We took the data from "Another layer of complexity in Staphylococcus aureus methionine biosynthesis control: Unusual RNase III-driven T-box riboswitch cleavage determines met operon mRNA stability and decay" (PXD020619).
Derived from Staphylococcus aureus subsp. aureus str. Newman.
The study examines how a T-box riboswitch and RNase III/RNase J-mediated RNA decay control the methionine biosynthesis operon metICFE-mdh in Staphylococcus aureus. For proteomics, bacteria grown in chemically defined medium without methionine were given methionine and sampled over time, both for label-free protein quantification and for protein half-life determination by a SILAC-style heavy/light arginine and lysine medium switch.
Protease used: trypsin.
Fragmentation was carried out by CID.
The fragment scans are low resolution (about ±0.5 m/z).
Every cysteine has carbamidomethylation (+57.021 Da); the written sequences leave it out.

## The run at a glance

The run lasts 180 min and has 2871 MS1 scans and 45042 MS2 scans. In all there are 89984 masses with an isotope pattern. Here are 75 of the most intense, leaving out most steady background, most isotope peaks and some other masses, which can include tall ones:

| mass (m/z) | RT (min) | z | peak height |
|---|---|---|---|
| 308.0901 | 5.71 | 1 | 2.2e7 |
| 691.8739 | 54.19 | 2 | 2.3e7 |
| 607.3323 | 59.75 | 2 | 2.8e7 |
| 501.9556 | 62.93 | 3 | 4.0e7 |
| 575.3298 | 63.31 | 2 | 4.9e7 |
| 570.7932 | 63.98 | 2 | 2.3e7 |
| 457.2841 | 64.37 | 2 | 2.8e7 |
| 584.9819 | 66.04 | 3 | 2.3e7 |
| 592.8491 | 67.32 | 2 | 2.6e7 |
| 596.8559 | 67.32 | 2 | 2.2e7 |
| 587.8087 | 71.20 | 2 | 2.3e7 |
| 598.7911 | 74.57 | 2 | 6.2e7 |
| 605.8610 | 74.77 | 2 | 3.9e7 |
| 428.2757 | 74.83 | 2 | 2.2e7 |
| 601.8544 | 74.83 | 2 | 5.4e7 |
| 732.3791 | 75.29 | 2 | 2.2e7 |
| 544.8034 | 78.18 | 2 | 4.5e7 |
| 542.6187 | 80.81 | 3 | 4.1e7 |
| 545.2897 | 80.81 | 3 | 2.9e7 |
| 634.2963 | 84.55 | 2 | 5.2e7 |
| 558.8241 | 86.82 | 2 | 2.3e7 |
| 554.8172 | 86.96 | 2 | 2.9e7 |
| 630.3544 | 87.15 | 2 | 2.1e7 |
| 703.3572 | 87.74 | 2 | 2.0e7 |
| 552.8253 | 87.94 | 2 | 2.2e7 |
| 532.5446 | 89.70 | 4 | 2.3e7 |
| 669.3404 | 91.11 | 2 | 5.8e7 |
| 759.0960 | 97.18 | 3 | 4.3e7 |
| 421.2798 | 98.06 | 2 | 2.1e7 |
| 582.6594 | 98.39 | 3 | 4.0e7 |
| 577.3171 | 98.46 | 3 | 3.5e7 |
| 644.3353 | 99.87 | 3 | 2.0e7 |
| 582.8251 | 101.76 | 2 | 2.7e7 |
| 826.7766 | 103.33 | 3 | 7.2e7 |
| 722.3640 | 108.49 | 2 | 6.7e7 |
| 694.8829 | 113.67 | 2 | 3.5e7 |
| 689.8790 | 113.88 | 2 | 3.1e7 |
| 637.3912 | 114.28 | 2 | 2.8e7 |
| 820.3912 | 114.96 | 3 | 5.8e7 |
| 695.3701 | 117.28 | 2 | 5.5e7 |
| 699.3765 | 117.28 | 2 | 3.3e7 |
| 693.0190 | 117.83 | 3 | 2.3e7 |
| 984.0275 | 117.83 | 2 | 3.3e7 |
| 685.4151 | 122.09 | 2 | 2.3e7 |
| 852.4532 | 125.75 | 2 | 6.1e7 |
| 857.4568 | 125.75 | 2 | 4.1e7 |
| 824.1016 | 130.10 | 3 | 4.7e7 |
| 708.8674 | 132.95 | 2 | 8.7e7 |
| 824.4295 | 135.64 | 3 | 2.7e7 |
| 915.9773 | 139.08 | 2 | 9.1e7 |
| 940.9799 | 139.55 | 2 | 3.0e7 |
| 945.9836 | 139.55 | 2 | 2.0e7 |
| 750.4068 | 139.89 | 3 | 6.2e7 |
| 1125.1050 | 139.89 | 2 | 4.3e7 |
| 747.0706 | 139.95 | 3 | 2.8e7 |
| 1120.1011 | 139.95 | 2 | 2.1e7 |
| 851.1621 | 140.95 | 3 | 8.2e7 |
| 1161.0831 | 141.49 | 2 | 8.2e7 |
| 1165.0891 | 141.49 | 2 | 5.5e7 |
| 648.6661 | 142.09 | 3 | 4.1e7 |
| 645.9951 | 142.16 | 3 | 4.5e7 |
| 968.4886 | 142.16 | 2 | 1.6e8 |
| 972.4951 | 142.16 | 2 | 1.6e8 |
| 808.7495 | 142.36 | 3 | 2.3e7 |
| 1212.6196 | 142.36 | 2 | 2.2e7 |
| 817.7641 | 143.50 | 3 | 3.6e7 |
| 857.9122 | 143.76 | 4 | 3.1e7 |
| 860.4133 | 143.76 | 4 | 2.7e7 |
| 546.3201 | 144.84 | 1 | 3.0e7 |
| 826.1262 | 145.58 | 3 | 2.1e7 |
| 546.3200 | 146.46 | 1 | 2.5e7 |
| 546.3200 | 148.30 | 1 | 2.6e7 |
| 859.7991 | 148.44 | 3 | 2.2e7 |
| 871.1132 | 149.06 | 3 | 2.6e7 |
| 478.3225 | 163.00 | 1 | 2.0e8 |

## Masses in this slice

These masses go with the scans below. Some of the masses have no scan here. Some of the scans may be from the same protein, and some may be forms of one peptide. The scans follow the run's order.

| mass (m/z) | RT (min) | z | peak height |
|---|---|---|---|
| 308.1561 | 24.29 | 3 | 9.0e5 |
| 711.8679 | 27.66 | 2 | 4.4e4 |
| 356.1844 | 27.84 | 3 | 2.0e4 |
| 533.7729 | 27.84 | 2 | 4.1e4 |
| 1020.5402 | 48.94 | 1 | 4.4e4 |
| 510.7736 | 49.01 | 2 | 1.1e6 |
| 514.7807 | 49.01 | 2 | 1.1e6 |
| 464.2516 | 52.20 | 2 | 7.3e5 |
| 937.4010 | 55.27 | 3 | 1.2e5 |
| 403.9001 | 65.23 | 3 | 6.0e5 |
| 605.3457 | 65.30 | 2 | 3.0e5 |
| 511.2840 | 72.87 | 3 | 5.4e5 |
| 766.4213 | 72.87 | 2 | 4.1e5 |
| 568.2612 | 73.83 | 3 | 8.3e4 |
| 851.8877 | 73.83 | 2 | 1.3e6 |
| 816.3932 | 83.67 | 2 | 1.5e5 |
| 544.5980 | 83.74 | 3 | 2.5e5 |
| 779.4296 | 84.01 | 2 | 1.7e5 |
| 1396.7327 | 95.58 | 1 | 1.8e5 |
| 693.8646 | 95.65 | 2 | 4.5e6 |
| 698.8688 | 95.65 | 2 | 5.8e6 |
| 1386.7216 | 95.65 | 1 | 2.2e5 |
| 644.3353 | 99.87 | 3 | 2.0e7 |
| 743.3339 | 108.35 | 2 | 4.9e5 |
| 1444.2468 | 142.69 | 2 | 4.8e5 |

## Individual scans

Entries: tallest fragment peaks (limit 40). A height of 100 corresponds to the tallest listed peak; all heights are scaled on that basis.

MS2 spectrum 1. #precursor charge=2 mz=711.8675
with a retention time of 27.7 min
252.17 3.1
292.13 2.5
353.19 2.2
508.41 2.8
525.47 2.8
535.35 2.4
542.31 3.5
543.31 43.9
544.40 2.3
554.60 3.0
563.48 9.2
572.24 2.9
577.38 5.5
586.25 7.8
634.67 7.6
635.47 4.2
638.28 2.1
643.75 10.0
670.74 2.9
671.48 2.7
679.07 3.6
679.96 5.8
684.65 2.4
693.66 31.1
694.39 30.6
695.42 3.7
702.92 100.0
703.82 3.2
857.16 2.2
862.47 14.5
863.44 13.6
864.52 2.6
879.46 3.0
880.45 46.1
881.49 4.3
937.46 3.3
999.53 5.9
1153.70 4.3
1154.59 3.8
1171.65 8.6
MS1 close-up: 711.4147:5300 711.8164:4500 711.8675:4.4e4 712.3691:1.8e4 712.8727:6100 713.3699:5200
Candidate: QR[+10.0083]EPLMDGPHPK[+8.0142]
Certainty: 80%
Alternatives: nothing close
Fragment ions: [(252.17, "y(2)"), (543.31, "y(5)"), (544.40, "y(5) isotope"), (702.92, "p-H2O++"), (862.47, "b(7)-H2O"), (880.45, "b(7)"), (881.49, "b(7) isotope"), (937.46, "b(8)"), (999.53, "y(9)"), (1153.70, "b(10)-H2O"), (1171.65, "b(10)")]

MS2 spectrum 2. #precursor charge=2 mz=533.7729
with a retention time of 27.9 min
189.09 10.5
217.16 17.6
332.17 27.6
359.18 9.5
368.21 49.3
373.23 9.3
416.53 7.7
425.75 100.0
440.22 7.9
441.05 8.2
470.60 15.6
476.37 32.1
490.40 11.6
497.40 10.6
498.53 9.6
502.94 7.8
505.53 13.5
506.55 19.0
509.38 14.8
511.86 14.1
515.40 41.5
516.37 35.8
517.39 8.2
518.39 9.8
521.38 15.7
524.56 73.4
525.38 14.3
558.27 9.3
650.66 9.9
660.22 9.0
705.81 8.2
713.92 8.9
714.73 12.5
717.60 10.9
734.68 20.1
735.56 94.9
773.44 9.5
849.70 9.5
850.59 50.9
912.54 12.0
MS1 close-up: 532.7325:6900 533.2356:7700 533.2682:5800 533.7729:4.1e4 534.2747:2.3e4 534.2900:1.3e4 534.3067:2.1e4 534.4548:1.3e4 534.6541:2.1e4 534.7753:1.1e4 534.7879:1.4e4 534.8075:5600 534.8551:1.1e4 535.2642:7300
Candidate: SEDPEK[+8.0142]FAK[+8.0142]
Certainty: 99%
Alternatives: nothing close
Fragment ions: [(189.09, "a(2)"), (217.16, "b(2)"), (332.17, "b(3)"), (368.21, "y(6)++"), (373.23, "y(3)"), (425.75, "y(7)++"), (490.40, "y(8)++"), (509.38, "y(4)"), (524.56, "p-H2O++"), (558.27, "b(5)"), (735.56, "y(6)"), (850.59, "y(7)"), (912.54, "b(8)")]

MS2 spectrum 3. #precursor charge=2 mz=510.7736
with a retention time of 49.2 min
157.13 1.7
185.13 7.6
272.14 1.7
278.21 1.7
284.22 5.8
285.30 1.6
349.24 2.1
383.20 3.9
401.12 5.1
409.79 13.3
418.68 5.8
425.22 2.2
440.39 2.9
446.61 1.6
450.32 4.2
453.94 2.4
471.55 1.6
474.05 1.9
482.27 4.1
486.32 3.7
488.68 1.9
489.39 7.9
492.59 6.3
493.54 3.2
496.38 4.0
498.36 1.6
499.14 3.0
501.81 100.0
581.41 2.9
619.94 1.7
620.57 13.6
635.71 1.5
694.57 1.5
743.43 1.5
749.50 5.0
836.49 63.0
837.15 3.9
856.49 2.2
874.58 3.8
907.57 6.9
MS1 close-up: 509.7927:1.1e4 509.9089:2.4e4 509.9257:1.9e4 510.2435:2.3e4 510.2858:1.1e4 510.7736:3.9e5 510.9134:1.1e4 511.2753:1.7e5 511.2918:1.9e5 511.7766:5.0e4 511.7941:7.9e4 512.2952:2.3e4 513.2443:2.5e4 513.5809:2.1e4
Candidate: LASELGTAMK
Certainty: 99%
Alternatives: nothing close
Fragment ions: [(185.13, "b(2)"), (278.21, "y(2)"), (349.24, "y(3)"), (383.20, "b(4)-H2O"), (409.79, "y(8)-H2O++"), (450.32, "y(4)"), (486.32, "a(5)"), (489.39, "y(5)-H2O"), (496.38, "b(5)-H2O"), (501.81, "p-H2O++"), (620.57, "y(6)"), (743.43, "b(8)"), (749.50, "y(7)"), (836.49, "y(8)"), (856.49, "b(9)-H2O"), (874.58, "b(9)"), (907.57, "y(9)")]

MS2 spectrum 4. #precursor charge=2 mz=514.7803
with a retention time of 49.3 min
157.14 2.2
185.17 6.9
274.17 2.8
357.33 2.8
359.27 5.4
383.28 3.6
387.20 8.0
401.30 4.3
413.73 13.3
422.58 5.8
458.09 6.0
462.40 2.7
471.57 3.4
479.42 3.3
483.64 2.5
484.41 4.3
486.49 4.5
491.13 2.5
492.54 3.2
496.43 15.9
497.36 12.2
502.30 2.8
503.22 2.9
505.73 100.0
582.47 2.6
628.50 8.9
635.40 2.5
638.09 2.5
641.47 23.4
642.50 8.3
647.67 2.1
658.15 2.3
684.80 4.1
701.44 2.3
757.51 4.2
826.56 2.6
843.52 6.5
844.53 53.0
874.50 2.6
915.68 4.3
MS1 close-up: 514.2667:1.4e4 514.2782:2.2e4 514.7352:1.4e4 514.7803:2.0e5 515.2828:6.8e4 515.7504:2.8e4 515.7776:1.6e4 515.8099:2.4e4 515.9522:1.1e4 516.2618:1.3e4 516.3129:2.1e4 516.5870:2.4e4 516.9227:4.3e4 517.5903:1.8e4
Compared with scan 3, the neutral mass is about 8.01 Da heavier. Shared peaks include scan 3's b(2) and b(9). Moved by the same mass: scan 3's y(3) to 357.33, y(6) to 628.50, y(7) to 757.51, y(8) to 844.53, y(9) to 915.68.
Candidate: LASELGTAMK[+8.0142]
Certainty: 99%
Alternatives: nothing close
Fragment ions: [(157.14, "a(2)"), (185.17, "b(2)"), (357.33, "y(3)"), (383.28, "b(4)-H2O"), (401.30, "b(4)"), (413.73, "y(8)-H2O++"), (496.43, "b(5)-H2O"), (505.73, "p-H2O++"), (628.50, "y(6)"), (757.51, "y(7)"), (826.56, "y(8)-H2O"), (844.53, "y(8)"), (874.50, "b(9)"), (915.68, "y(9)")]

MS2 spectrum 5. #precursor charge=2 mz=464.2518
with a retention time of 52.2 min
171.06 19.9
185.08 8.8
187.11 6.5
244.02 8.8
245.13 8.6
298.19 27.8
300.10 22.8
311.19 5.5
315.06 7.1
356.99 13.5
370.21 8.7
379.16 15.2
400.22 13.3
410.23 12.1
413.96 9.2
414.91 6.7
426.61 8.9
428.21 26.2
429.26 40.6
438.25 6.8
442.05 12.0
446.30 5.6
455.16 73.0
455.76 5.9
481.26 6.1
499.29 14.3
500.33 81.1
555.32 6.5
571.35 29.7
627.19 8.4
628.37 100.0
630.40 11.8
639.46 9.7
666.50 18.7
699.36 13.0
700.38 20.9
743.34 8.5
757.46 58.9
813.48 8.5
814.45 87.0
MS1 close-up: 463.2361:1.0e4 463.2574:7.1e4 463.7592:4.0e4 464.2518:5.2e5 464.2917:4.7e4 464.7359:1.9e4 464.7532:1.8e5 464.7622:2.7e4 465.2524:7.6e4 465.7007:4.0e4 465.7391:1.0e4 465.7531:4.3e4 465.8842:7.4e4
Candidate: IGEGAAMLR[+10.0083]
Certainty: 99%
Alternatives: nothing close
Fragment ions: [(171.06, "b(2)"), (185.08, "y(1)"), (298.19, "y(2)"), (300.10, "b(3)"), (379.16, "y(7)++"), (400.22, "a(5)"), (410.23, "b(5)-H2O"), (428.21, "b(5)"), (429.26, "y(3)"), (455.16, "p-H2O++"), (481.26, "b(6)-H2O"), (499.29, "b(6)"), (500.33, "y(4)"), (571.35, "y(5)"), (628.37, "y(6)"), (630.40, "b(7)"), (743.34, "b(8)"), (757.46, "y(7)"), (814.45, "y(8)")]

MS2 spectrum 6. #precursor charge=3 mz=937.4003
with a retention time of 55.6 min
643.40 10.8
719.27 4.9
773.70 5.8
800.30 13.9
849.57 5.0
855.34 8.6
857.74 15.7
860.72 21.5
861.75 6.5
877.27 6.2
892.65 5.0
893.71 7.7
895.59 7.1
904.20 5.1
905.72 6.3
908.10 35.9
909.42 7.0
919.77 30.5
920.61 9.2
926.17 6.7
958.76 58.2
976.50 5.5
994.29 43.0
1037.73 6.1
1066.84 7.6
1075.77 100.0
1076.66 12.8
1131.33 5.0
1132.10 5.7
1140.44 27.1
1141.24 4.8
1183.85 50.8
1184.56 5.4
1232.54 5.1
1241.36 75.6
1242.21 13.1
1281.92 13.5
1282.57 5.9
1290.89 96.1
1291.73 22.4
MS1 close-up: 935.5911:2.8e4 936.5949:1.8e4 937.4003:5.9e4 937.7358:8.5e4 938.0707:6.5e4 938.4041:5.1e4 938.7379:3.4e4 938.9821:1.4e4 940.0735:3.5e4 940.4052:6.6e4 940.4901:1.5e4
Candidate: TEVDSEYATTDNEEHIQEQSNQDK
Certainty: 99%
Alternatives: nothing close
Fragment ions: [(643.40, "b(6)-H2O"), (800.30, "y(13)++"), (857.74, "y(14)++"), (860.72, "y(22)+++"), (877.27, "b(8)-H2O"), (908.10, "y(15)++"), (958.76, "y(16)++"), (976.50, "y(8)"), (994.29, "y(17)++"), (1075.77, "y(18)++"), (1140.44, "y(19)++"), (1183.85, "y(20)++"), (1241.36, "y(21)++"), (1281.92, "y(22)-H2O++ or y(22)-NH3++"), (1290.89, "y(22)++")]

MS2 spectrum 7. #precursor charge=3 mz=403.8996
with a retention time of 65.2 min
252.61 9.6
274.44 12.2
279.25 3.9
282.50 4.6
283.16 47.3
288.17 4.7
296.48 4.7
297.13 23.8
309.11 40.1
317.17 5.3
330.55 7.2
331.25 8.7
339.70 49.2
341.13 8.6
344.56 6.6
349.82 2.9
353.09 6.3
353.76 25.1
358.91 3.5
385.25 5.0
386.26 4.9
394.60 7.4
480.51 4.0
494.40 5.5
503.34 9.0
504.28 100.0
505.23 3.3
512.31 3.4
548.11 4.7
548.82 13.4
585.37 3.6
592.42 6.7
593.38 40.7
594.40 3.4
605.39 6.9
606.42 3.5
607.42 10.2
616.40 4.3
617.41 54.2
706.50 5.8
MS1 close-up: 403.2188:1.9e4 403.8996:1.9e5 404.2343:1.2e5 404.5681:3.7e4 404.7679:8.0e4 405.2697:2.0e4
Candidate: IK[+8.0142]DEVLYWK[+8.0142]
Certainty: 99%
Alternatives: nothing close
Fragment ions: [(252.61, "y(3)++"), (297.13, "b(5)++"), (309.11, "y(4)++"), (341.13, "y(2)"), (353.76, "b(6)++"), (358.91, "y(5)++"), (494.40, "b(4)"), (504.28, "y(3)"), (505.23, "y(3) isotope"), (548.82, "y(8)++"), (593.38, "b(5)"), (594.40, "b(5) isotope"), (617.41, "y(4)"), (706.50, "b(6)")]

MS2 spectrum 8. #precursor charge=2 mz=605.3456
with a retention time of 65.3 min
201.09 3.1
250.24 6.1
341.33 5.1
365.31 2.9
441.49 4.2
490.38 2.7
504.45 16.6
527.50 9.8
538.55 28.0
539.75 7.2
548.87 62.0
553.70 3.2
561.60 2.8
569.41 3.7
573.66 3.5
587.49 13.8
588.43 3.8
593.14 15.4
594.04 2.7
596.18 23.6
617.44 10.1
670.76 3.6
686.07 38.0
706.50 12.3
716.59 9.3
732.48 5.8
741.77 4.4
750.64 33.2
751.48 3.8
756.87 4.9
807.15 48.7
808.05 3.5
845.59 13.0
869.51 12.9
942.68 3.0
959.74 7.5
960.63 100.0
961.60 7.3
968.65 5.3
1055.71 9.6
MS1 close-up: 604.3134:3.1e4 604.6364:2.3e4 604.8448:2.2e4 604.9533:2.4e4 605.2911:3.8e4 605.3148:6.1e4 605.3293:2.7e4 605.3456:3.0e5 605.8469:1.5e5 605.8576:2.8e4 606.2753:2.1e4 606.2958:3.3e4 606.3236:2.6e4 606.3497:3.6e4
The same neutral mass as scan 7, at another charge and at about the same time. Shared peaks include that scan's b(6), y(2), y(3), y(4) and y(8)++.
Candidate: IK[+8.0142]DEVLYWK[+8.0142]
Certainty: 99%
Alternatives: nothing close
Fragment ions: [(250.24, "b(2)"), (341.33, "y(2)"), (365.31, "b(3)"), (504.45, "y(3)"), (548.87, "y(8)++"), (596.18, "p-H2O++"), (617.44, "y(4)"), (706.50, "b(6)"), (716.59, "y(5)"), (845.59, "y(6)"), (869.51, "b(7)"), (942.68, "y(7)-H2O"), (960.63, "y(7)"), (961.60, "y(7) isotope"), (1055.71, "b(8)")]

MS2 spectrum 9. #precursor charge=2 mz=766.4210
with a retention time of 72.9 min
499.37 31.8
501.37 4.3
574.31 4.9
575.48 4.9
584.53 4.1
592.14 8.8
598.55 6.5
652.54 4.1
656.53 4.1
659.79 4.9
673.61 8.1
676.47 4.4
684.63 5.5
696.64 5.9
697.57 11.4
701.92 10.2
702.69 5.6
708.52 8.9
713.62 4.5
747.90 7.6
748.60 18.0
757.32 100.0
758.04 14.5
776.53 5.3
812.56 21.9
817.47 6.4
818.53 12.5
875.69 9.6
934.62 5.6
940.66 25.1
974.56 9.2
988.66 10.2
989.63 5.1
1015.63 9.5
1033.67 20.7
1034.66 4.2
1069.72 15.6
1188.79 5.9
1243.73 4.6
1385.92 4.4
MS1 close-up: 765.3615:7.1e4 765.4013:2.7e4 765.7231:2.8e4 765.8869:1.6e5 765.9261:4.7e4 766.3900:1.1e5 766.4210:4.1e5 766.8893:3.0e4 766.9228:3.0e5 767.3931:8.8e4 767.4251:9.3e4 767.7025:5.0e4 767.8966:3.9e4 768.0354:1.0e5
Candidate: EGYLEKDVVPIAAK
Certainty: 99%
Alternatives: nothing close
Fragment ions: [(499.37, "y(5)"), (574.31, "b(5)-H2O"), (592.14, "y(11)++"), (598.55, "y(6)"), (673.61, "y(12)++"), (697.57, "y(7)"), (701.92, "y(13)++"), (757.32, "p-H2O++"), (812.56, "y(8)"), (817.47, "b(7)-H2O"), (818.53, "b(7)-NH3"), (934.62, "b(8)"), (940.66, "y(9)"), (1015.63, "b(9)-H2O"), (1033.67, "b(9)"), (1034.66, "b(9) isotope"), (1069.72, "y(10)"), (1243.73, "b(11)")]

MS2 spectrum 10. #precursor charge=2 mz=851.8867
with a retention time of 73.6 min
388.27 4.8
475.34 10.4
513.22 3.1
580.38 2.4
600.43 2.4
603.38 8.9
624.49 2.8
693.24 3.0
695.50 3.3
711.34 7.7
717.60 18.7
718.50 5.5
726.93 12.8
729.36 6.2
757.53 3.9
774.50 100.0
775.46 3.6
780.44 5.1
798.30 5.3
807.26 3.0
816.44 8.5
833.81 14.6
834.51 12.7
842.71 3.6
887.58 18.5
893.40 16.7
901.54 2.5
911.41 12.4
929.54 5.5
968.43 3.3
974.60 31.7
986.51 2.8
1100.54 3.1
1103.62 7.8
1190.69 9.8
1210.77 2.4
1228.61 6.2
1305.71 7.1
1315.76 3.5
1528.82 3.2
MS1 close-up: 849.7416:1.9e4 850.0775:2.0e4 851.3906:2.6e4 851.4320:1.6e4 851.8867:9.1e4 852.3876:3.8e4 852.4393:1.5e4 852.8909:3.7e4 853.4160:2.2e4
Candidate: SYFDSESIGNQSGGVR
Certainty: 99%
Alternatives: nothing close
Fragment ions: [(388.27, "y(4)"), (475.34, "y(5)"), (513.22, "b(4)"), (600.43, "b(5)"), (603.38, "y(6)"), (711.34, "b(6)-H2O"), (717.60, "y(7)"), (718.50, "y(7) isotope"), (726.93, "y(14)++"), (729.36, "b(6)"), (757.53, "y(8)-NH3"), (774.50, "y(8)"), (775.46, "y(8) isotope"), (798.30, "b(7)-H2O"), (816.44, "b(7)"), (887.58, "y(9)"), (901.54, "a(8)"), (911.41, "b(8)-H2O"), (929.54, "b(8)"), (968.43, "b(9)-H2O"), (974.60, "y(10)"), (986.51, "b(9)"), (1100.54, "b(10)"), (1103.62, "y(11)"), (1190.69, "y(12)"), (1228.61, "b(11)"), (1305.71, "y(13)"), (1315.76, "b(12)"), (1528.82, "b(15)")]

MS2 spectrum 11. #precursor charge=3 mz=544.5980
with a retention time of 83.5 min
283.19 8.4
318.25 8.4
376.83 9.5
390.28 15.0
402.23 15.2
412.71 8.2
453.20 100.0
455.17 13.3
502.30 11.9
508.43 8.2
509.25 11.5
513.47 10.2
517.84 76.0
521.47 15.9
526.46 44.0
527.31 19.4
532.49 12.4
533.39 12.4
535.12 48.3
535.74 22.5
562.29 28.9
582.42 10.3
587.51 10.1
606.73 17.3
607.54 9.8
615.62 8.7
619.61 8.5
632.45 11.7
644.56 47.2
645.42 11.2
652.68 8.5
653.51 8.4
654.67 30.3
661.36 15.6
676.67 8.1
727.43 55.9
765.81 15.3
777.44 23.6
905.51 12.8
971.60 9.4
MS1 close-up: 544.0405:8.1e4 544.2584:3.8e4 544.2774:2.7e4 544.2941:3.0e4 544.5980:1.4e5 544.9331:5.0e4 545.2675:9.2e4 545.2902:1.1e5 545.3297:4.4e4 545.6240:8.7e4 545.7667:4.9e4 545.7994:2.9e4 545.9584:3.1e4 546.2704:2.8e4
Candidate: K[+8.0142]DQFTVPFVCGCR[+10.0083]
Certainty: 99%
Alternatives: nothing close
Fragment ions: [(402.23, "y(3)"), (412.71, "b(7)++"), (453.20, "y(7)++"), (509.25, "b(4)-H2O"), (535.74, "b(9)++"), (562.29, "y(4)"), (644.56, "b(11)++"), (661.36, "y(5)"), (727.43, "b(6)"), (905.51, "y(7)"), (971.60, "b(8)")]

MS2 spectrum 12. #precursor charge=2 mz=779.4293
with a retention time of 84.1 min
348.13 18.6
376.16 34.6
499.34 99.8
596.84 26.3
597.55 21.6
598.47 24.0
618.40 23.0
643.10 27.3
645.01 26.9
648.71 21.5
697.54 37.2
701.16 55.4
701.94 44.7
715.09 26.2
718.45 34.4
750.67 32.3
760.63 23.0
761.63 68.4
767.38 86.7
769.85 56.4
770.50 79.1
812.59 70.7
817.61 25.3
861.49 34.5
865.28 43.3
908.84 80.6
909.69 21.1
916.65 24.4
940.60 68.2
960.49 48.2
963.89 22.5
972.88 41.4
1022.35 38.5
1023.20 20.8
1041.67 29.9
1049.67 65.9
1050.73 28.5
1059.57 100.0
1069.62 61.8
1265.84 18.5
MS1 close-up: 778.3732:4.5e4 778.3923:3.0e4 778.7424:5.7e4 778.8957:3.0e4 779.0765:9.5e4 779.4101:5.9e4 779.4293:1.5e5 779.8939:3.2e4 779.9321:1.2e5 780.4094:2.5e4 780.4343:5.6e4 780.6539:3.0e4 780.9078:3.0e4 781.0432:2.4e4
Relative to scan 9, this peptide measures about 26.02 Da heavier. Recurring here: that scan's y(5), y(6), y(7), y(8), y(9) and y(10). Shifted by that mass: scan 9's b(8) to 960.49, b(9) to 1059.57.
Candidate: [+26.0157]-EGYLEKDVVPIAAK
Certainty: 85%
Alternatives: nothing close
Fragment ions: [(348.13, "a(3)"), (376.16, "b(3)"), (499.34, "y(5)"), (598.47, "y(6)"), (618.40, "b(5)"), (697.54, "y(7)"), (770.50, "p-H2O++"), (812.59, "y(8)"), (861.49, "b(7)"), (940.60, "y(9)"), (960.49, "b(8)"), (1041.67, "b(9)-H2O"), (1059.57, "b(9)"), (1069.62, "y(10)")]

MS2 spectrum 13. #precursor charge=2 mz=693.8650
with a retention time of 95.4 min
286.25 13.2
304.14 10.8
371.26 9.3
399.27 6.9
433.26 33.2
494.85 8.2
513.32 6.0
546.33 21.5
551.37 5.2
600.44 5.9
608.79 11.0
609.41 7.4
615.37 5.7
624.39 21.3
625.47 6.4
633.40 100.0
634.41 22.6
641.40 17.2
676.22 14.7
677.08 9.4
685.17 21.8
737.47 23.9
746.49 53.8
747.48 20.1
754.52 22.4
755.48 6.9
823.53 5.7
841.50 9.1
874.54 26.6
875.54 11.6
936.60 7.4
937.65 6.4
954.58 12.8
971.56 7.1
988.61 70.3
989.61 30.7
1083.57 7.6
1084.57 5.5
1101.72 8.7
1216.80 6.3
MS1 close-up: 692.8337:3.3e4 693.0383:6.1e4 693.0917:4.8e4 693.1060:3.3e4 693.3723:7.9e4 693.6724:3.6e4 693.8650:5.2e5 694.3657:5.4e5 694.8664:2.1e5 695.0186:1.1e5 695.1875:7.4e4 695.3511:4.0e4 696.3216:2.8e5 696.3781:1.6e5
Candidate: GLDINQLSLEER
Certainty: 90%
Alternatives: GLDINQISLEER (confidence 5%)
Fragment ions for the leading candidate: [(286.25, "b(3)"), (304.14, "y(2)"), (371.26, "a(4)"), (399.27, "b(4)"), (433.26, "y(3)"), (494.85, "y(8)++"), (513.32, "b(5)"), (546.33, "y(4)"), (551.37, "y(9)++"), (608.79, "y(10)++"), (615.37, "y(5)-H2O"), (624.39, "b(6)-NH3"), (625.47, "b(6)-NH3 isotope"), (633.40, "y(5)"), (634.41, "y(5) isotope"), (641.40, "b(6)"), (685.17, "p-H2O++"), (737.47, "b(7)-NH3"), (746.49, "y(6)"), (747.48, "y(6) isotope"), (754.52, "b(7)"), (755.48, "b(7) isotope"), (823.53, "b(8)-H2O"), (841.50, "b(8)"), (874.54, "y(7)"), (875.54, "y(7) isotope"), (936.60, "b(9)-H2O"), (954.58, "b(9)"), (971.56, "y(8)-NH3"), (988.61, "y(8)"), (989.61, "y(8) isotope"), (1101.72, "y(9)"), (1216.80, "y(10)")]

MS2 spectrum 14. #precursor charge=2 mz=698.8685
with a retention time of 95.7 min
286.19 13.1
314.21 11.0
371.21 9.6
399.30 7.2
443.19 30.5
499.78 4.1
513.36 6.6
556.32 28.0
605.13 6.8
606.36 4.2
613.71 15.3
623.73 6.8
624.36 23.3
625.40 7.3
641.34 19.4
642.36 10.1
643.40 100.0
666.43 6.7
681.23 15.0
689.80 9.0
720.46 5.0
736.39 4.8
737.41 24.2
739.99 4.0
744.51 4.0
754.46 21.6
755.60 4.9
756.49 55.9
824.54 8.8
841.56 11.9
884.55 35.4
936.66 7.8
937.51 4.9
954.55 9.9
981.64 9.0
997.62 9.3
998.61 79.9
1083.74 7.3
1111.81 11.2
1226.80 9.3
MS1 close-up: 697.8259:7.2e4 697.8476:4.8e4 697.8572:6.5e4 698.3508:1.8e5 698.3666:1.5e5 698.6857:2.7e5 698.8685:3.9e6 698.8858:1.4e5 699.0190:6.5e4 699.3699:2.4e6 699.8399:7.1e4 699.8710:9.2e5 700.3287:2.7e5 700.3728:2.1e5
Relative to scan 13, the neutral mass is about 10.01 Da heavier. Recurring here: that scan's b(3), b(4), b(5), b(6), b(7), b(8) and b(9). Shifted by that mass: scan 13's y(2) to 314.21, y(3) to 443.19, y(4) to 556.32, y(5) to 643.40, y(6) to 756.49.
Candidate: GLDINQLSLEER[+10.0083]
Certainty: 90%
Alternatives: GLDINQISLEER[+10.0083] (confidence 5%)
Fragment ions for the leading candidate: [(286.19, "b(3)"), (314.21, "y(2)"), (371.21, "a(4)"), (399.30, "b(4)"), (443.19, "y(3)"), (499.78, "y(8)++"), (513.36, "b(5)"), (556.32, "y(4)"), (624.36, "b(6)-NH3"), (641.34, "b(6)"), (642.36, "b(6) isotope"), (643.40, "y(5)"), (689.80, "p-H2O++"), (736.39, "b(7)-H2O"), (737.41, "b(7)-NH3"), (754.46, "b(7)"), (755.60, "b(7) isotope"), (756.49, "y(6)"), (824.54, "b(8)-NH3"), (841.56, "b(8)"), (884.55, "y(7)"), (936.66, "b(9)-H2O"), (954.55, "b(9)"), (981.64, "y(8)-NH3"), (998.61, "y(8)"), (1083.74, "b(10)"), (1111.81, "y(9)"), (1226.80, "y(10)")]

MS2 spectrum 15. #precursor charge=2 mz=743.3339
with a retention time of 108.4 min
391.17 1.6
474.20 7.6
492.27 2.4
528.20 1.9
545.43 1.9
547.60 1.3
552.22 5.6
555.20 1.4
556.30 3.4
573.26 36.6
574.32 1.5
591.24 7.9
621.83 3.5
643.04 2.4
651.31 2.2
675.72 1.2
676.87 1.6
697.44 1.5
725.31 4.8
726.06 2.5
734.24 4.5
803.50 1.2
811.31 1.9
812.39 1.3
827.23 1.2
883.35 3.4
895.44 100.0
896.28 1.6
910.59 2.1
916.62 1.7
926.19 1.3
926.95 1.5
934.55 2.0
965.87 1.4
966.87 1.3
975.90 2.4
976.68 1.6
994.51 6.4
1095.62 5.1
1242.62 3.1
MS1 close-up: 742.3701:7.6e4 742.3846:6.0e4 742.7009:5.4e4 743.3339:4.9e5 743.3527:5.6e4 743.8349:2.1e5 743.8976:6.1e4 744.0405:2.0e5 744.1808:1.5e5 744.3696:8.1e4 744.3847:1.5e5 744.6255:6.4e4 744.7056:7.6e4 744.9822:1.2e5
Candidate: DQFTVPFVCGCR
Certainty: 99%
Alternatives: nothing close
Fragment ions: [(474.20, "b(4)-H2O"), (492.27, "b(4)"), (552.22, "y(4)"), (573.26, "b(5)-H2O"), (591.24, "b(5)"), (621.83, "y(10)++"), (651.31, "y(5)"), (895.44, "y(7)"), (896.28, "y(7) isotope"), (934.55, "b(8)"), (994.51, "y(8)"), (1095.62, "y(9)"), (1242.62, "y(10)")]

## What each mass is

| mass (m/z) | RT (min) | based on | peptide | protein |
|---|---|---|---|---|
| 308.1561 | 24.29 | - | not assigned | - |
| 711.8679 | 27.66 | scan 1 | QR[+10.0083]EPLMDGPHPK[+8.0142] (uncertain) | DUF2188 domain-containing protein (A0A0H3KIU5), if the peptide is right |
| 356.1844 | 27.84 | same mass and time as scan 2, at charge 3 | SEDPEK[+8.0142]FAK[+8.0142] | pdxS |
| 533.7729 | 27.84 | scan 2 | SEDPEK[+8.0142]FAK[+8.0142] | pdxS |
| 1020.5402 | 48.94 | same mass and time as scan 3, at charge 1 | LASELGTAMK | pdxS |
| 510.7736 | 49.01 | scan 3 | LASELGTAMK | pdxS |
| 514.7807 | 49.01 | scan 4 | LASELGTAMK[+8.0142] | pdxS |
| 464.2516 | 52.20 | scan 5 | IGEGAAMLR[+10.0083] | pdxS |
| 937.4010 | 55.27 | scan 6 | TEVDSEYATTDNEEHIQEQSNQDK | DUF2188 domain-containing protein (A0A0H3KIU5) |
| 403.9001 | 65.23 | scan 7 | IK[+8.0142]DEVLYWK[+8.0142] | Uncharacterized protein (A0A0H3KHI4) |
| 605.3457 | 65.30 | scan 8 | IK[+8.0142]DEVLYWK[+8.0142] | Uncharacterized protein (A0A0H3KHI4) |
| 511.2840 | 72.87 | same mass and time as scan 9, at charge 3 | EGYLEKDVVPIAAK | DUF2188 domain-containing protein (A0A0H3KIU5) |
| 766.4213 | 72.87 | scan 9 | EGYLEKDVVPIAAK | DUF2188 domain-containing protein (A0A0H3KIU5) |
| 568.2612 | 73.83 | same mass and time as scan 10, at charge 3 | SYFDSESIGNQSGGVR | DUF2188 domain-containing protein (A0A0H3KIU5) |
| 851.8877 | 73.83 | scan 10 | SYFDSESIGNQSGGVR | DUF2188 domain-containing protein (A0A0H3KIU5) |
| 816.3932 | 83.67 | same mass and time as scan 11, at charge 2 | K[+8.0142]DQFTVPFVCGCR[+10.0083] | pdxS |
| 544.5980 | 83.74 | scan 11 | K[+8.0142]DQFTVPFVCGCR[+10.0083] | pdxS |
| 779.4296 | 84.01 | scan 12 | [+26.0157]-EGYLEKDVVPIAAK | DUF2188 domain-containing protein (A0A0H3KIU5) |
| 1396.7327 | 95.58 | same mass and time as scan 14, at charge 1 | GLDINQLSLEER[+10.0083] | pdxS |
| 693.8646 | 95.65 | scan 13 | GLDINQLSLEER | pdxS |
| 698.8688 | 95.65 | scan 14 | GLDINQLSLEER[+10.0083] | pdxS |
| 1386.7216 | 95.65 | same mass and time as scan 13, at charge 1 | GLDINQLSLEER | pdxS |
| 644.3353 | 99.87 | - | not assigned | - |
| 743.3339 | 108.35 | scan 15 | DQFTVPFVCGCR | pdxS |
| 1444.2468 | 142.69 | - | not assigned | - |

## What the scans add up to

- Scans 2, 3, 4, 5, 11, 13, 14 and 15: 6 peptides of Pyridoxal 5'-phosphate synthase subunit PdxS (pdxS, A6QEH1). These scans cover residues 119-131, 140-148, 242-250 and 268-289 of its 295 residues.
- Scans 6, 9, 10 and 12: 3 peptides of DUF2188 domain-containing protein (NWMN_2406, A0A0H3KIU5). These scans cover residues 57-70 and 103-142 of its 162 residues. Scan 1 may belong here too.